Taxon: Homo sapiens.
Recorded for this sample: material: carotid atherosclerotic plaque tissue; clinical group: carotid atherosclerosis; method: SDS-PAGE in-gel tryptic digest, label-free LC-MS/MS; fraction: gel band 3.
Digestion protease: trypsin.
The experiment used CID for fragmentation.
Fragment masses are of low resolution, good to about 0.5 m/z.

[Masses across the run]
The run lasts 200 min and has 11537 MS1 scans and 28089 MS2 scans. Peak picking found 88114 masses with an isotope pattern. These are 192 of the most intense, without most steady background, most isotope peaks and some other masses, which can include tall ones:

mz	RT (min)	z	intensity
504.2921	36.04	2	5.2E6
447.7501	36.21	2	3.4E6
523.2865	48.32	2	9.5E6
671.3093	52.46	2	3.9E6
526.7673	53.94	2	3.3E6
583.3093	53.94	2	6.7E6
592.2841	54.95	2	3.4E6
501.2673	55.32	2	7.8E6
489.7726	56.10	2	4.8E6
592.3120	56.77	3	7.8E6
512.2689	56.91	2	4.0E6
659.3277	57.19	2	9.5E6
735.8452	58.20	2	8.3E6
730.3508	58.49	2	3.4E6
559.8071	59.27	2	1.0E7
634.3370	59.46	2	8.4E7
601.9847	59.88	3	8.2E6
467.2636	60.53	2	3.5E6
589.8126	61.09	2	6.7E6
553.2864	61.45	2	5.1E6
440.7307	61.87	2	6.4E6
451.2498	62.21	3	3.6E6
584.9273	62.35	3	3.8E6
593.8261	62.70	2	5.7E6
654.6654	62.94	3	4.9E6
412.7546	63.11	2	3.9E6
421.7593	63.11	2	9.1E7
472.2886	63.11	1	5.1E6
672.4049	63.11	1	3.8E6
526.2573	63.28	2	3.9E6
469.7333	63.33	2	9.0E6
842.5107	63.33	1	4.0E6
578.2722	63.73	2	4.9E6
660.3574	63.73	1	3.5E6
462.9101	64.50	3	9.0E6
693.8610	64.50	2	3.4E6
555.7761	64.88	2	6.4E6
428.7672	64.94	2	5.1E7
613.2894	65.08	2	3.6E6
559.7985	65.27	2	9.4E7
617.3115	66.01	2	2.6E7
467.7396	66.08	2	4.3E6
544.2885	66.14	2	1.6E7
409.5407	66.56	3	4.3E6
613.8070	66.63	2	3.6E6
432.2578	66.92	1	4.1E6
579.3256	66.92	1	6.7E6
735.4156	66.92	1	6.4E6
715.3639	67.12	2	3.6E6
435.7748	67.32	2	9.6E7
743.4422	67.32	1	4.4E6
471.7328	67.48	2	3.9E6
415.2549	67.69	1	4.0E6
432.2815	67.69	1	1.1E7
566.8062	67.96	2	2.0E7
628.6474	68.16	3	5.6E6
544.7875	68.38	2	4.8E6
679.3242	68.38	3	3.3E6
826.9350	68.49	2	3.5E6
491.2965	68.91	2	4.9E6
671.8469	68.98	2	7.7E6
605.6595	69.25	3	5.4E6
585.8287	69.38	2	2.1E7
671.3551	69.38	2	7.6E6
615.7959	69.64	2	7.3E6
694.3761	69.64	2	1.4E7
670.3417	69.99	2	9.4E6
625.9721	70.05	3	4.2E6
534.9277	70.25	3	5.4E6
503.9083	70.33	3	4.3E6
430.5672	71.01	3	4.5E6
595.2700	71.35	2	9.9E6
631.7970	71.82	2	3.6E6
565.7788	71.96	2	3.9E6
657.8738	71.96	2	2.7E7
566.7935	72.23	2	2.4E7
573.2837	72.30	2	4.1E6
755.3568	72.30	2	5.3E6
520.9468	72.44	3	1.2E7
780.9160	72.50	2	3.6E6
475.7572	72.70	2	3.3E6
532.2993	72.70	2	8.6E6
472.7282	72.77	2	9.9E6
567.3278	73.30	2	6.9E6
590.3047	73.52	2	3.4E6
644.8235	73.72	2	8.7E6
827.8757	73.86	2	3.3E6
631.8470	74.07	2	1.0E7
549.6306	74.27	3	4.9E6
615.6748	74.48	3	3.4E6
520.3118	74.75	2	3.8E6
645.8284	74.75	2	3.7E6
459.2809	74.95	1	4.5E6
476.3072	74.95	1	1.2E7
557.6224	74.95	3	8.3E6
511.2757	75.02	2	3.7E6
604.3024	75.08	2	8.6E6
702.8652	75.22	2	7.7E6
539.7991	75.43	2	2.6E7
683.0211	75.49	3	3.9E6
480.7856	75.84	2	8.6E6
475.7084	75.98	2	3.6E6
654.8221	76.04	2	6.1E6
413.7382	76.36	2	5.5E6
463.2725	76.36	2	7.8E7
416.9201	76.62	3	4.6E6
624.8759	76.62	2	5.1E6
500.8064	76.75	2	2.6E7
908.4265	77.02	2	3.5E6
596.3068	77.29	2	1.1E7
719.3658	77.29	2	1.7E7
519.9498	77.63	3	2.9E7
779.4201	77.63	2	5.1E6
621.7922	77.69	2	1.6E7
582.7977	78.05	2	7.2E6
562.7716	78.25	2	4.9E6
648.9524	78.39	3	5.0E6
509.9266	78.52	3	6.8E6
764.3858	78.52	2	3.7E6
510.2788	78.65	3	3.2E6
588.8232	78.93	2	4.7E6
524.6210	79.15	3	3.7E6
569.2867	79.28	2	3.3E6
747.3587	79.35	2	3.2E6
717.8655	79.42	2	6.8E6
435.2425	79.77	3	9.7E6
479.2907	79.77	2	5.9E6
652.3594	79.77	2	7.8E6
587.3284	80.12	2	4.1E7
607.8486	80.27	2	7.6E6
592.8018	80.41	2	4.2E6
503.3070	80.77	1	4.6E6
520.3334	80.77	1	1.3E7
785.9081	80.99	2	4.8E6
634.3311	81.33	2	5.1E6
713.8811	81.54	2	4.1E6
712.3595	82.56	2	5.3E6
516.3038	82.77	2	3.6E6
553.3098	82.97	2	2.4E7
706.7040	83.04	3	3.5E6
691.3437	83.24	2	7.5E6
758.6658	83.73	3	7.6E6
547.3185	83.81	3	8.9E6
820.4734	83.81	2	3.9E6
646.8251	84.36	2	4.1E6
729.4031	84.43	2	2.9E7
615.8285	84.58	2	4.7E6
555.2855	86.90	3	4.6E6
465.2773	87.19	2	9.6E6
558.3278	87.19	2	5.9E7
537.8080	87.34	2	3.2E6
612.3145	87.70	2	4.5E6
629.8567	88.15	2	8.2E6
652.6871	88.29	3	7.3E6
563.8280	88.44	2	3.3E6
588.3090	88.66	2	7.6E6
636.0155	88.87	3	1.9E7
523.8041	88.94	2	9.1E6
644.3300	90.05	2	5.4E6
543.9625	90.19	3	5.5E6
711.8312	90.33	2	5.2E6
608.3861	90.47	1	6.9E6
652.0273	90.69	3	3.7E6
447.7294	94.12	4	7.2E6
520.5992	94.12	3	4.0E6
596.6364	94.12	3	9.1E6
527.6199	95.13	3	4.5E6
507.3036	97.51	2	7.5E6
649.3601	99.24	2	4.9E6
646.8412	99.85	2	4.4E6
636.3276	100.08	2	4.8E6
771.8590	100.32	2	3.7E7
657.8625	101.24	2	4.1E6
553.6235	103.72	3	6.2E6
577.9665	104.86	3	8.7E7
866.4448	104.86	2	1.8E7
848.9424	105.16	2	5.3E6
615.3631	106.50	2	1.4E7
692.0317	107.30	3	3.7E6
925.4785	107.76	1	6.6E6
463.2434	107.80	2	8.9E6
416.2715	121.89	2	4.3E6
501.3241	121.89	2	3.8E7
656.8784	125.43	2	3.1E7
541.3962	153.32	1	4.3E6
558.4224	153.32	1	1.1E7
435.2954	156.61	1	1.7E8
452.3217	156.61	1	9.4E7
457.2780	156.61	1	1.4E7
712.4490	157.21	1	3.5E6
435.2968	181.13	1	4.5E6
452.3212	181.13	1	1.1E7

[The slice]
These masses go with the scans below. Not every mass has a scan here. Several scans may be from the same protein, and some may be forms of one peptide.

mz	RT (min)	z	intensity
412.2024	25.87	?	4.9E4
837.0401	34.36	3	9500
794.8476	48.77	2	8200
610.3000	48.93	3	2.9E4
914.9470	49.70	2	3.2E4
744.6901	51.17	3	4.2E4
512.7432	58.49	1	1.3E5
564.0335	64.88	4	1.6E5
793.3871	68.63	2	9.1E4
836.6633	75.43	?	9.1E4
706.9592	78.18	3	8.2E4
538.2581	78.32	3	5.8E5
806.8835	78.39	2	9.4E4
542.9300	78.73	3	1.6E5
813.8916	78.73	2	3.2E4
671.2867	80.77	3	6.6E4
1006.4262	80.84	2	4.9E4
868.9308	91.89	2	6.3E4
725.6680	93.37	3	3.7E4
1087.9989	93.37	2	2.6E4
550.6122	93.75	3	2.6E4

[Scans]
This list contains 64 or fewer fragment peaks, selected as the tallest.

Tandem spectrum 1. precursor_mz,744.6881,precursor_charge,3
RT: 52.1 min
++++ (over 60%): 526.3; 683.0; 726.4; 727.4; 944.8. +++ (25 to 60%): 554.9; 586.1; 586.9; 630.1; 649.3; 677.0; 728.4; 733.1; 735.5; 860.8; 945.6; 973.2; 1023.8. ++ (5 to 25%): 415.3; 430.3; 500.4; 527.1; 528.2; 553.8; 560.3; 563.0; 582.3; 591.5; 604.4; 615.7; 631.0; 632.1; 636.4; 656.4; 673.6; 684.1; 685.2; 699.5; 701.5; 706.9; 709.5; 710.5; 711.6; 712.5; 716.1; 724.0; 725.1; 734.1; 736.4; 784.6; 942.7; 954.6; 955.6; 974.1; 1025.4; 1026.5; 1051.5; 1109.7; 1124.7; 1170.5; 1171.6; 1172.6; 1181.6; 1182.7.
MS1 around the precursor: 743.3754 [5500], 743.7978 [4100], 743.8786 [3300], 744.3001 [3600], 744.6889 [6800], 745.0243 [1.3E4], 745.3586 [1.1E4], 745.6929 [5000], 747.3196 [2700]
Candidates: unknown

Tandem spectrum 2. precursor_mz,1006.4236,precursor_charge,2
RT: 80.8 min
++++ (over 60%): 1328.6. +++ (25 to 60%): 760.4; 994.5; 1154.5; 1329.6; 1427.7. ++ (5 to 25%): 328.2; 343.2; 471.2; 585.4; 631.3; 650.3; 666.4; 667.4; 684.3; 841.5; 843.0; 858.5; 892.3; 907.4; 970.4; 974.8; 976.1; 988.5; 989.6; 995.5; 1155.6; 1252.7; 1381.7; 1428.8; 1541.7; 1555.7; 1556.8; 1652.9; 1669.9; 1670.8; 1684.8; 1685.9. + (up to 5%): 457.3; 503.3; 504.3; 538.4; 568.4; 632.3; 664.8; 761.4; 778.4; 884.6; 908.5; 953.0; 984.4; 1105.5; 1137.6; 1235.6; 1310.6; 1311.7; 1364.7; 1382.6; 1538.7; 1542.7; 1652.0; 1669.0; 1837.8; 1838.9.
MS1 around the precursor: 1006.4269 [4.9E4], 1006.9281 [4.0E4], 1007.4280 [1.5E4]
Candidates:
#1 NNVEQVC(+71.04)C(+57.02)SFEC(+57.02)QPAR | 90%
Fragment assignments: 343.2 = y3 +PAR; 471.2 = y4 +Q; 631.3 = y5 +C(+57.02); 760.4 = y6 +E; 907.4 = y7 +F; 994.5 = y8 +S; 1154.5 = y9 +C(+57.02); 1328.6 = y10 +C(+71.04); 664.8 = y10++; 1427.7 = y11 +V; 1555.7 = y12 +Q; 778.4 = y12++; 1684.8 = y13 +E; 843.0 = y13++; 328.2 = b3 +NNV; 457.3 = b4 +E; 585.4 = b5 +Q; 684.3 = b6 +V; 858.5 = b7 +C(+71.04); 1105.5 = b9 +C(+57.02)S; 1252.7 = b10 +F; 1381.7 = b11 +E; 1541.7 = b12 +C(+57.02); 1669.9 = b13 +Q; 1837.8 = b15 +PA; 1137.6 = y9-NH3; 1310.6 = y10-H2O; 1538.7 = y12-NH3; 568.4 = b5-NH3; 666.4 = b6-H2O; 667.4 = b6-NH3; 841.5 = b7-NH3; 1235.6 = b10-NH3; 1364.7 = b11-NH3; 632.3 = y5 isotope; 761.4 = y6 isotope; 908.5 = y7 isotope; 995.5 = y8 isotope; 1155.6 = y9 isotope; 1329.6 = y10 isotope; 1382.6 = b11 isotope; 1428.8 = y11 isotope; 1542.7 = b12 isotope; 1556.8 = y12 isotope; 1670.8 = b13 isotope; 1685.9 = y13 isotope; 1838.9 = b15 isotope

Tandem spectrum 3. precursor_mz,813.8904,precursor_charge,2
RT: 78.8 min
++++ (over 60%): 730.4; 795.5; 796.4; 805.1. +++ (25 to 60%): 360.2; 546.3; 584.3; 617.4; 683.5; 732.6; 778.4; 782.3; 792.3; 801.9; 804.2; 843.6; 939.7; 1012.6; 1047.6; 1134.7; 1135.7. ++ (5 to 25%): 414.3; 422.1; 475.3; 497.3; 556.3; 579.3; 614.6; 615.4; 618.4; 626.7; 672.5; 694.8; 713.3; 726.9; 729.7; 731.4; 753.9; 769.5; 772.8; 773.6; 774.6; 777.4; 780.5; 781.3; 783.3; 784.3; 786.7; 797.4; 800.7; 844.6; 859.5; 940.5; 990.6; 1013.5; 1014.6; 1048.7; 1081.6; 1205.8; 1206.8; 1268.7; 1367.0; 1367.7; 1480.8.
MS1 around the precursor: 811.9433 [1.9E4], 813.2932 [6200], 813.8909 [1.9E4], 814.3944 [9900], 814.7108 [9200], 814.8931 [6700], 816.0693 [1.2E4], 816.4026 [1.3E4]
Candidates:
#1 C(+71.04)SC(+57.02)ASGFLLAADGKR | 75%
Fragment assignments: 360.2 = y3 +GKR; 475.3 = y4 +D; 546.3 = y5 +A; 617.4 = y6 +A; 730.4 = y7 +L; 843.6 = y8 +L; 990.6 = y9 +F; 1047.6 = y10 +G; 1134.7 = y11 +S; 1205.8 = y12 +A; 683.5 = y13++ +C(+57.02); 422.1 = b3 +C(+71.04)SC(+57.02); 784.3 = b7; 1081.6 = b10 +LLA; 726.9 = y14++ or b14++; 805.1 = p-H2O++; 618.4 = y6 isotope; 731.4 = y7 isotope; 844.6 = y8 isotope; 1048.7 = y10 isotope; 1135.7 = y11 isotope; 1206.8 = y12 isotope

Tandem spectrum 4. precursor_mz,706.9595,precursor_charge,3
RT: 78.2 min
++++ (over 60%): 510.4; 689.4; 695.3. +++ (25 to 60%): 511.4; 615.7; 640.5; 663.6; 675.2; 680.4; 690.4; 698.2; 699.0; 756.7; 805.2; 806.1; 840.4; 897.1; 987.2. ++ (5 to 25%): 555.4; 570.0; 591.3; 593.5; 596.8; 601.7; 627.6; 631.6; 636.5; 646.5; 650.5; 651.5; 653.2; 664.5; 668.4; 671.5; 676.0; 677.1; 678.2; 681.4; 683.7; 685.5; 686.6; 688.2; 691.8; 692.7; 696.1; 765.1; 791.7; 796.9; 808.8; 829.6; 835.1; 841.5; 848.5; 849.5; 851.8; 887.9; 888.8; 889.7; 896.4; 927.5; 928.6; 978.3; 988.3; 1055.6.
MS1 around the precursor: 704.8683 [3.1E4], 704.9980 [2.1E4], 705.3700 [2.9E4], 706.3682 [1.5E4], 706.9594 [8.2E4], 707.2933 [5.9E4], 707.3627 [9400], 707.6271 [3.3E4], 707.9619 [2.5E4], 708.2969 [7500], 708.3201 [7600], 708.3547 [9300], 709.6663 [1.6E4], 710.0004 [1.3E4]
Candidates:
#1 EGETC(+57.02)GAE(+14.02)DNDSC(+57.02)GISLYK | 15%
#2 E(+14.02)GETC(+57.02)GAEDNDSC(+57.02)GISLYK | 5%
#3 EGETC(+57.02)GAED(+14.02)NDSC(+57.02)GISLYK | 5%
#4 EGETC(+57.02)GAEDND(+14.02)SC(+57.02)GISLYK | 5%
Localization is not certain.
Fragment assignments (best match): 510.4 = y4; 680.4 = y6 +GI; 840.4 = y7 +C(+57.02); 927.5 = y8 +S; 636.5 = y11++ +DND; 851.8 = y15++; 596.8 = b11++; 640.5 = b12++ +S; 987.2 = b18++; 511.4 = y4 isotope; 681.4 = y6 isotope; 841.5 = y7 isotope

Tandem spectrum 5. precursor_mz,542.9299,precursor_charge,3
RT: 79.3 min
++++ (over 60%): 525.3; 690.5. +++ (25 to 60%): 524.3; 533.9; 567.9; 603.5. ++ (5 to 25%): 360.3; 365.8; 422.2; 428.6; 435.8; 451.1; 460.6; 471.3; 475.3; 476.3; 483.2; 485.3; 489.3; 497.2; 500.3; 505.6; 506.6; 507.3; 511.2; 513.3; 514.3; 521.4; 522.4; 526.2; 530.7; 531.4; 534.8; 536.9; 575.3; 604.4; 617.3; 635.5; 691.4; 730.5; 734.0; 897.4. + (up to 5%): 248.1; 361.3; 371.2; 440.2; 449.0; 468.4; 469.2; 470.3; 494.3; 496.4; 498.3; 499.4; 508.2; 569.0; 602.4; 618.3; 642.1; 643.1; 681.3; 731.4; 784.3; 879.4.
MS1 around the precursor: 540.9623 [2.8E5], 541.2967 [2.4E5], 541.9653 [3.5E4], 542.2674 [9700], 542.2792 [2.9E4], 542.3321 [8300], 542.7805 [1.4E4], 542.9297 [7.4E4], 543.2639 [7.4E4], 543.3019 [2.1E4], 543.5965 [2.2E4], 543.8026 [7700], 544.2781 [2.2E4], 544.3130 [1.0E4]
Candidates:
#1 C(+57.02)SC(+71.04)ASGFLLAADGKR | 90%
Fragment assignments: 360.3 = y3 +GKR; 617.3 = y6 +AAD; 730.5 = y7 +L; 365.8 = y7++; 524.3 = y10++ +GFL; 603.5 = y12++ +AS; 690.5 = y13++ +C(+71.04); 734.0 = y14++ +S; 248.1 = b2 +C(+57.02)S; 784.3 = b7; 897.4 = b8 +L; 567.9 = y11++ or b11-H2O++; 536.9 = p-H2O+++; 618.3 = y6 isotope; 731.4 = y7 isotope

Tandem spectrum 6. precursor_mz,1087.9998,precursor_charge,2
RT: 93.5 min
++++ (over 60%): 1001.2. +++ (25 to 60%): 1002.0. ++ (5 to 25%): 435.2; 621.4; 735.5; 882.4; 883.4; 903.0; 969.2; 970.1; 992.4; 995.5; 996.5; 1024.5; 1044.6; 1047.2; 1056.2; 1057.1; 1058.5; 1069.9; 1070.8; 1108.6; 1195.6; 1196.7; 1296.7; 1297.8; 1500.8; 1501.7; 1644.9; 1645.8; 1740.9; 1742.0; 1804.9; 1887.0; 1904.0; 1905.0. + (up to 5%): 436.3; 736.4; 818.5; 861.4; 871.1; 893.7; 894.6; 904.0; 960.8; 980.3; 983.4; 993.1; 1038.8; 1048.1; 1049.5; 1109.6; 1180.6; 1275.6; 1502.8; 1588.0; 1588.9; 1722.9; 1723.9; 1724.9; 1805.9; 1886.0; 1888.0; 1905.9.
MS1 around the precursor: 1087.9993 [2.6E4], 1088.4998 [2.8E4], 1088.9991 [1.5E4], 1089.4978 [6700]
Candidates:
#1 SSPVC(+57.02)GSGM(+15.99)TSLLM(+15.99)NSVYPR | 99%
Fragment assignments: 435.2 = y3 +YPR; 621.4 = y5 +SV; 735.5 = y6 +N; 882.4 = y7 +M(+15.99); 995.5 = y8 +L; 1108.6 = y9 +L; 1195.6 = y10 +S; 1296.7 = y11 +T; 1500.8 = y13 +GM(+15.99); 1588.0 = y14 +S; 1644.9 = y15 +G; 1804.9 = y16 +C(+57.02); 903.0 = y16++; 1001.2 = y18++ +PV; 1044.6 = y19++ +S; 980.3 = b10; 1180.6 = b12 +SL; 1740.9 = b17; 861.4 = b9-H2O; 1049.5 = b11-H2O; 1275.6 = b13-H2O; 1722.9 = b17-H2O; 1904.0 = y17 or b18; 436.3 = y3 isotope; 736.4 = y6 isotope; 883.4 = y7 isotope; 996.5 = y8 isotope; 1109.6 = y9 isotope; 1196.7 = y10 isotope; 1297.8 = y11 isotope; 1501.7 = y13 isotope; 1588.9 = y14 isotope; 1645.8 = y15 isotope; 1742.0 = b17 isotope; 1805.9 = y16 isotope

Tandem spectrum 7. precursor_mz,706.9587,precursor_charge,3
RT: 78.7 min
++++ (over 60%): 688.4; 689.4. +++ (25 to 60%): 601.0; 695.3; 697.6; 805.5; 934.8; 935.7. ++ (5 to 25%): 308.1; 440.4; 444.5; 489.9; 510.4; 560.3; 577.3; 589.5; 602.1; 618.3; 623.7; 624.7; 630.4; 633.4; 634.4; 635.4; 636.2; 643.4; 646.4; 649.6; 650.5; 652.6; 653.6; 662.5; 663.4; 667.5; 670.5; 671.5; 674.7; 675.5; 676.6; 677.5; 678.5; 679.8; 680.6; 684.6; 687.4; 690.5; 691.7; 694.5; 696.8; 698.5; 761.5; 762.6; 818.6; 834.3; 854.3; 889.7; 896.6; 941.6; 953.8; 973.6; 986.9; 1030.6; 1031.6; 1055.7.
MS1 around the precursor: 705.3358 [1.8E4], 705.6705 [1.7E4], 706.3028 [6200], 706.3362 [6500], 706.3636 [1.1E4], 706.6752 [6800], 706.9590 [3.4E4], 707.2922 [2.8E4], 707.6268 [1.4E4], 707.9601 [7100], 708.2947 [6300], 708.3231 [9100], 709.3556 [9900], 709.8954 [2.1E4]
Candidates:
#1 EGETC(+57.02)GAEDNDSC(+71.04)GISLYK | 40%
Fragment assignments: 510.4 = y4; 680.6 = y6 +GI; 941.6 = y8 +SC(+71.04); 643.4 = y11++ +DND; 577.3 = b5; 834.3 = b8 +GAE; 633.4 = b12++; 805.5 = b15++ +C(+71.04)GI; 687.4 = b7-H2O

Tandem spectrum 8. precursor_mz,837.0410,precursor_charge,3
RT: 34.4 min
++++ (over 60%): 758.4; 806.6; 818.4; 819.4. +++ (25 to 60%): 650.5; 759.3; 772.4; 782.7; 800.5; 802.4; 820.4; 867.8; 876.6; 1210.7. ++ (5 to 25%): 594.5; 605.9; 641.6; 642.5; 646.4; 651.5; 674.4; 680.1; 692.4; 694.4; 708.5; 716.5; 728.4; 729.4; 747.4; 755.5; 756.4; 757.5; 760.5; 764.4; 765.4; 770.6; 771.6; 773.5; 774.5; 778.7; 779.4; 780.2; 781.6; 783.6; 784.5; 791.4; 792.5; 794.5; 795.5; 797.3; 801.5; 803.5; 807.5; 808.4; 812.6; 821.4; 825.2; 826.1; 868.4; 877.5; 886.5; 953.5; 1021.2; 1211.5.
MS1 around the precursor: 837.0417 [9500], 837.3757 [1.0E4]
Candidates:
#1 GDAGPAGP(+15.99)KGEP(+15.99)GSP(+15.99)GENGAP(+15.99)GQMGPR | 20%
#2 GDAGP(+15.99)AGPKGEP(+15.99)GSP(+15.99)GENGAP(+15.99)GQMGPR | 10%
Localization is not certain.
Fragment assignments (best match): 758.4 = y7; 886.5 = y9 +GA; 650.5 = y13++; 1021.2 = y21++; 818.4 = y26+++; 953.5 = b11; 1210.7 = b14 +P(+15.99)GS; 605.9 = b14++; 755.5 = b17++ +P(+15.99)GE; 812.6 = b18++ +N; 876.6 = b20++ +GA; 759.3 = y7 isotope; 1211.5 = b14 isotope

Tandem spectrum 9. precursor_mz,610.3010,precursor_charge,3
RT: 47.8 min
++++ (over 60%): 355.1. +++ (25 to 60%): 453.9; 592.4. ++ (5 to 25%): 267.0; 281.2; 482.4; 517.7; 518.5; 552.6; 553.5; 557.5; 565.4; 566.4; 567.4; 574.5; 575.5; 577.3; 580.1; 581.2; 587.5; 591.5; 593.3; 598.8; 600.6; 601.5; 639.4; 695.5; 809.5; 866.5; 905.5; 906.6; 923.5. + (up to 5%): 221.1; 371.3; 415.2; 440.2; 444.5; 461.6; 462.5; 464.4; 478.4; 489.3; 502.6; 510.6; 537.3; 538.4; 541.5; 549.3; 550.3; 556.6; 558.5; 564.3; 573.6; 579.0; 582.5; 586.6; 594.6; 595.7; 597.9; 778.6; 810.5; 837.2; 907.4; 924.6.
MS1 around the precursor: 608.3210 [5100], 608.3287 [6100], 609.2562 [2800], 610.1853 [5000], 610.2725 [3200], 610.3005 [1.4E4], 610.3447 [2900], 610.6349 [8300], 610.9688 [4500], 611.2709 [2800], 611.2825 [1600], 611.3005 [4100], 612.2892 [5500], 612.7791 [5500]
Candidates:
#1 VGP(+15.99)P(+15.99)GPSGNAGPP(+15.99)GPP(+15.99)GPAGK | 30%
Fragment assignments: 639.4 = y7; 809.5 = y9 +P(+15.99)G; 906.6 = y10 +P; 453.9 = y10++; 482.4 = y11++ +G; 517.7 = y12++ +A; 695.5 = y16++; 440.2 = b5; 537.3 = b6 +P; 866.5 = b10; 923.5 = b11 +G; 355.1 = y4-NH3 or a4; 810.5 = y9 isotope; 907.4 = y10 isotope; 924.6 = b11 isotope

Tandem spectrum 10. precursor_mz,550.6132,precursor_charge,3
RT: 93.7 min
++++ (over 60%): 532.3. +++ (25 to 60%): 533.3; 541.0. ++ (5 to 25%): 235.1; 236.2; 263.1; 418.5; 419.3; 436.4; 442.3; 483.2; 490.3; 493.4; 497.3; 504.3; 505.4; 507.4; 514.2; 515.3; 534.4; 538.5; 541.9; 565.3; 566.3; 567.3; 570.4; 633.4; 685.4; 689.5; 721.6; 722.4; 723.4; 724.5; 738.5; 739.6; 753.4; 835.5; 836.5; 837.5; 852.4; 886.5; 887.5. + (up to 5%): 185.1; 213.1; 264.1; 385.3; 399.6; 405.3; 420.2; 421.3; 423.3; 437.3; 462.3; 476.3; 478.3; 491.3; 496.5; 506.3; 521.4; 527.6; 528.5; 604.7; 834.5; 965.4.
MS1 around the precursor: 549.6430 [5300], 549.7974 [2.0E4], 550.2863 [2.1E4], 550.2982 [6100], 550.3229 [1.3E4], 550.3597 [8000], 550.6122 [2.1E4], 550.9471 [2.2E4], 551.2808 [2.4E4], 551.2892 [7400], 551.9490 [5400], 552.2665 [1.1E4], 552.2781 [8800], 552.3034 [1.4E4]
Candidates:
#1 LEAM(+15.99)YEVIDQGPIR | 90%
Fragment assignments: 385.3 = y3 +PIR; 442.3 = y4 +G; 570.4 = y5 +Q; 685.4 = y6 +D; 514.2 = y9++ +EVI; 753.4 = b6; 852.4 = b7 +V; 965.4 = b8 +I; 541.0 = b9++ +D

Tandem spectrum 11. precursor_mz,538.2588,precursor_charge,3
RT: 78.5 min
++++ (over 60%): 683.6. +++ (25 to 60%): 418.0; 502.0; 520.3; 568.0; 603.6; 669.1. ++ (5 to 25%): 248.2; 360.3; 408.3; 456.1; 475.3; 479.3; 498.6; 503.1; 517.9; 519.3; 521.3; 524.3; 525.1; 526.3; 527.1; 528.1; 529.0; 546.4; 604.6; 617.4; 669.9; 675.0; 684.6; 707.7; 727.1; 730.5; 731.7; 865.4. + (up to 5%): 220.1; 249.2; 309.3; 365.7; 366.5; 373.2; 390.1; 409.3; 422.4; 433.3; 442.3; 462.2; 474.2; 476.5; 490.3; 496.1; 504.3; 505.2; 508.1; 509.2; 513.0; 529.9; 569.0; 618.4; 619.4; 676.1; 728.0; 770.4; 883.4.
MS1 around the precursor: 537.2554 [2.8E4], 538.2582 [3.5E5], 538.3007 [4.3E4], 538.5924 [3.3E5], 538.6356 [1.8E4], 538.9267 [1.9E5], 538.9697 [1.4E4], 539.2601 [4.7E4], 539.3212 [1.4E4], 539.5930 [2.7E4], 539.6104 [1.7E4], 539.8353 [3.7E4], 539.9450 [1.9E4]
Against scan 5, the neutral mass is about 14.01 Da lighter. The peaks in common include that scan's b2, y3, y6, y7, y10++ and y12++. Moved by the same mass, divided by the ion's charge: scan 5's b7 to 770.4, b8 to 883.4, y13++ to 683.6, y14++ to 727.1.
Candidates:
#1 C(+57.02)SC(+57.02)ASGFLLAADGKR | 99%
Fragment assignments: 360.3 = y3 +GKR; 475.3 = y4 +D; 546.4 = y5 +A; 617.4 = y6 +A; 730.5 = y7 +L; 422.4 = y8++ +L; 524.3 = y10++ +GF; 568.0 = y11++ +S; 603.6 = y12++ +A; 683.6 = y13++ +C(+57.02); 727.1 = y14++ +S; 248.2 = b2 +C(+57.02)S; 408.3 = b3 +C(+57.02); 479.3 = b4 +A; 770.4 = b7 +SGF; 883.4 = b8 +L; 390.1 = b3-H2O; 220.1 = a2; 476.5 = y4 isotope; 618.4 = y6 isotope; 731.7 = y7 isotope

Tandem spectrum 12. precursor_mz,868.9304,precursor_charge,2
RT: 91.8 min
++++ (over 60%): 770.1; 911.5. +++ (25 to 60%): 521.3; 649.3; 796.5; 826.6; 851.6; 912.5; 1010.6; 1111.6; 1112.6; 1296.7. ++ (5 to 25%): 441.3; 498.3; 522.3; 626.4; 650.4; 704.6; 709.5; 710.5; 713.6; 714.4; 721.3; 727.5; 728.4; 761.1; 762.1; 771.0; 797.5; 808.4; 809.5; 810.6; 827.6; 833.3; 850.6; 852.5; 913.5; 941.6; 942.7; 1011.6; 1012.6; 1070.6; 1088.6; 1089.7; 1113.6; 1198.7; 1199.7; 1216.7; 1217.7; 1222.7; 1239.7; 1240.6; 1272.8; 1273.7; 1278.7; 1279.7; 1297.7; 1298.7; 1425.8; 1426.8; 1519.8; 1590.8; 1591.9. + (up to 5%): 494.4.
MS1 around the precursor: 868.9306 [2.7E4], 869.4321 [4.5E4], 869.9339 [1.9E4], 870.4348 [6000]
Candidates:
#1 VVIEGQTVDFQC(+71.04)EAK | 75%
Fragment assignments: 521.3 = y4; 649.3 = y5 +Q; 796.5 = y6 +F; 911.5 = y7 +D; 1010.6 = y8 +V; 1111.6 = y9 +T; 1239.7 = y10 +Q; 1296.7 = y11 +G; 1425.8 = y12 +E; 713.6 = y12++; 770.1 = y13++ +I; 441.3 = b4; 498.3 = b5 +G; 626.4 = b6 +Q; 727.5 = b7 +T; 826.6 = b8 +V; 941.6 = b9 +D; 1088.6 = b10 +F; 1216.7 = b11 +Q; 1519.8 = b13 +C(+71.04)E; 1590.8 = b14 +A; 1222.7 = y10-NH3; 1278.7 = y11-H2O; 704.6 = y12-H2O++; 761.1 = y13-H2O++; 709.5 = b7-H2O; 1070.6 = b10-H2O; 1198.7 = b11-H2O; 522.3 = y4 isotope; 650.4 = y5 isotope; 728.4 = b7 isotope; 797.5 = y6 isotope; 827.6 = b8 isotope; 912.5 = y7 isotope; 942.7 = b9 isotope; 1011.6 = y8 isotope; 1089.7 = b10 isotope; 1112.6 = y9 isotope; 1217.7 = b11 isotope; 1240.6 = y10 isotope; 1297.7 = y11 isotope; 1426.8 = y12 isotope; 1591.9 = b14 isotope

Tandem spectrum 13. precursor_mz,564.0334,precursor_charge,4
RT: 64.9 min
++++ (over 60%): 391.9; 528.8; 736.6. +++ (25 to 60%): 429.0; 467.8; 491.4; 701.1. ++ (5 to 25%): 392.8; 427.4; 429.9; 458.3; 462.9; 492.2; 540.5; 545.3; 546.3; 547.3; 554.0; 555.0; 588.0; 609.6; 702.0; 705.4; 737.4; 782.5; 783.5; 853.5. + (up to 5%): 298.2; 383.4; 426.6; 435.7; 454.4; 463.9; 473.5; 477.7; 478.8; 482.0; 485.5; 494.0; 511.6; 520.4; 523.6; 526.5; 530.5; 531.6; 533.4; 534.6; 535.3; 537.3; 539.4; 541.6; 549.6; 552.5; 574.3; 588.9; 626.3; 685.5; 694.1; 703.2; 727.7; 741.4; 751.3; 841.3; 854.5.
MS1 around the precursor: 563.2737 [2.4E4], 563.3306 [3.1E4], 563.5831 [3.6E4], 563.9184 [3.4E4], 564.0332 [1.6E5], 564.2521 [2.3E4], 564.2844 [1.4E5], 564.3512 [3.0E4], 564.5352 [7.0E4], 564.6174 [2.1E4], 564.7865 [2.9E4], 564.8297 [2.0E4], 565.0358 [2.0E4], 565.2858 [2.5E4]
Candidates:
#1 TC(+71.04)RPEGHPPQPEAPQEPALK | 65%
Fragment assignments: 685.5 = y6; 782.5 = y7 +P; 391.9 = y7++; 853.5 = y8 +A; 492.2 = y9++ +E; 540.5 = y10++ +P; 588.0 = b10++; 701.1 = b12++ +PE; 467.8 = b12+++; 736.6 = b13++ +A; 491.4 = b13+++; 783.5 = y7 isotope; 854.5 = y8 isotope

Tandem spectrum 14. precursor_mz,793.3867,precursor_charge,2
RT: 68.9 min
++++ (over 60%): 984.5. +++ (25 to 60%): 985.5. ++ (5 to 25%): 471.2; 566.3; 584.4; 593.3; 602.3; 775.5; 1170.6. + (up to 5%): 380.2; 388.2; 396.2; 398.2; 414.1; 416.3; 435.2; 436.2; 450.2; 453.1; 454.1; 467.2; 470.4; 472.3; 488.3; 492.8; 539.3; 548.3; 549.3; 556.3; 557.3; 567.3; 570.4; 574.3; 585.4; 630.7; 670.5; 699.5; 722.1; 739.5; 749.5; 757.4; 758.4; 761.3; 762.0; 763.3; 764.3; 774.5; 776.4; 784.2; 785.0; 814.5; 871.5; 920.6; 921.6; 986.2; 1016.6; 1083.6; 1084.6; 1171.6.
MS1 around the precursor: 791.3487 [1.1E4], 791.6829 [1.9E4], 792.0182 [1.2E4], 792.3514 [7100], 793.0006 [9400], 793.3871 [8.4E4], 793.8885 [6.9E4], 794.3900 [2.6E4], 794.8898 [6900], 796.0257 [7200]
Candidates:
#1 STGGISVPGPM(+31.99)GPSGPR | 90%
Fragment assignments: 984.5 = y10; 492.8 = y10++; 1083.6 = y11 +V; 602.3 = b7; 435.2 = y9-H2O++; 584.4 = b7-H2O; 1170.6 = y12 or b13; 585.4 = b7-H2O isotope; 985.5 = y10 isotope; 1084.6 = y11 isotope

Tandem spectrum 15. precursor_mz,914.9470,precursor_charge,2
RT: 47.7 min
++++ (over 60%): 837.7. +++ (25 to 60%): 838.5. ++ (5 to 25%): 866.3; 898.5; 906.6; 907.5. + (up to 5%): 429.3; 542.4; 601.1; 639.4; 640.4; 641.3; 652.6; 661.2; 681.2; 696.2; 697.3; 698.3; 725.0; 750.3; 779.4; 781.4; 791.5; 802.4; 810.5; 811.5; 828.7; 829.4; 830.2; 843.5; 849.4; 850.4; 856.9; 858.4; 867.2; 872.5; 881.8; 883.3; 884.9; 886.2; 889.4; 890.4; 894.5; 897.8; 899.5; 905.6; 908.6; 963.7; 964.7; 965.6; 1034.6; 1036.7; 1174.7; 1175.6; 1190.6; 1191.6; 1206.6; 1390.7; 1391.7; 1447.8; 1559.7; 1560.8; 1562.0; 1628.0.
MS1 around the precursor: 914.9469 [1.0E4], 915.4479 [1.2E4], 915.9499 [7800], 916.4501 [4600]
Candidates:
#1 VGP(+15.99)P(+15.99)GPSGNAGPP(+15.99)GPP(+15.99)GPAGK | 25%
#2 VGPP(+15.99)GP(+15.99)SGNAGPP(+15.99)GPP(+15.99)GPAGK | 5%
Localization is not certain.
Fragment assignments (best match): 963.7 = y11; 681.2 = b8; 866.3 = b10 +NA; 889.4 = y10-NH3; 838.5 = a10; 867.2 = b10 isotope; 890.4 = y10-NH3 isotope

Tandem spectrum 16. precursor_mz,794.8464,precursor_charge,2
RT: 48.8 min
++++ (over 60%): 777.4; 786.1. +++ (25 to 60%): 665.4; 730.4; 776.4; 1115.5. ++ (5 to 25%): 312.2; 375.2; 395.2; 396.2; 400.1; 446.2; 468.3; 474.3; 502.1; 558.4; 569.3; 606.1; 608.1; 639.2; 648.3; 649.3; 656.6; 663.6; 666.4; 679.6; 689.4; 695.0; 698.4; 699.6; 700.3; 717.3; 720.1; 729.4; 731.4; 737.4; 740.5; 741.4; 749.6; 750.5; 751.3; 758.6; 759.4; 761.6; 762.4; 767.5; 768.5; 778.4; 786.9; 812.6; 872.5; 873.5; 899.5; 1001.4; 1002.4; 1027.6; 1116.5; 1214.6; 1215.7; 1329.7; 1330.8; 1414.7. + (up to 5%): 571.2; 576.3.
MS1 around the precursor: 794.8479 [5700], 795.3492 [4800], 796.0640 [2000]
Candidates:
#1 C(+57.02)VDVNEC(+71.04)ETGVHR | 75%
Fragment assignments: 312.2 = y2 +HR; 468.3 = y4 +GV; 569.3 = y5 +T; 698.4 = y6 +E; 872.5 = y7 +C(+71.04); 1001.4 = y8 +E; 1115.5 = y9 +N; 558.4 = y9++; 1214.6 = y10 +V; 608.1 = y10++; 1329.7 = y11 +D; 665.4 = y11++; 375.2 = b3 +C(+57.02)VD; 474.3 = b4 +V; 717.3 = b6 +NE; 1414.7 = b12; 571.2 = b5-NH3; 700.3 = b6-NH3; 446.2 = a4; 786.1 = p-H2O++; 873.5 = y7 isotope; 1116.5 = y9 isotope; 1215.7 = y10 isotope; 1330.8 = y11 isotope

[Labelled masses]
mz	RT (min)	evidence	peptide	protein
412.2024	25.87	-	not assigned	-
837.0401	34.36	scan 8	GDAGPAGP(+15.99)KGEP(+15.99)GSP(+15.99)GENGAP(+15.99)GQMGPR (only a guess)	COL1A1, if the peptide is right
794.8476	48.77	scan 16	C(+57.02)VDVNEC(+71.04)ETGVHR (uncertain)	FBLN2, if the peptide is right
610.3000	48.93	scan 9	VGP(+15.99)P(+15.99)GPSGNAGPP(+15.99)GPP(+15.99)GPAGK (only a guess)	COL1A1, if the peptide is right
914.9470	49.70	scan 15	VGP(+15.99)P(+15.99)GPSGNAGPP(+15.99)GPP(+15.99)GPAGK (only a guess)	COL1A1, if the peptide is right
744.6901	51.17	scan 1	not assigned	-
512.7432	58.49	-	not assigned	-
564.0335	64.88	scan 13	TC(+71.04)RPEGHPPQPEAPQEPALK (uncertain)	FBLN2, if the peptide is right
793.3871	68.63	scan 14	STGGISVPGPM(+31.99)GPSGPR	COL1A1
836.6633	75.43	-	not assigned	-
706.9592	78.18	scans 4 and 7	EGETC(+57.02)GAEDNDSC(+71.04)GISLYK (only a guess)	FBLN2, if the peptide is right
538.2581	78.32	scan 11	C(+57.02)SC(+57.02)ASGFLLAADGKR	FBLN2
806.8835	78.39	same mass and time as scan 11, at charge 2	C(+57.02)SC(+57.02)ASGFLLAADGKR	FBLN2
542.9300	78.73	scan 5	C(+57.02)SC(+71.04)ASGFLLAADGKR	FBLN2
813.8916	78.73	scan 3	C(+71.04)SC(+57.02)ASGFLLAADGKR (uncertain)	FBLN2, if the peptide is right
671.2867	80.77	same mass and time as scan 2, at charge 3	NNVEQVC(+71.04)C(+57.02)SFEC(+57.02)QPAR	COL6A1
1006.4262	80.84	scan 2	NNVEQVC(+71.04)C(+57.02)SFEC(+57.02)QPAR	COL6A1
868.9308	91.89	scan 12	VVIEGQTVDFQC(+71.04)EAK (uncertain)	PXDN, if the peptide is right
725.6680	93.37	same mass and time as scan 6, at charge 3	SSPVC(+57.02)GSGM(+15.99)TSLLM(+15.99)NSVYPR	PXDN
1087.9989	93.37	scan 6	SSPVC(+57.02)GSGM(+15.99)TSLLM(+15.99)NSVYPR	PXDN
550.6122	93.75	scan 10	LEAM(+15.99)YEVIDQGPIR	CCDC80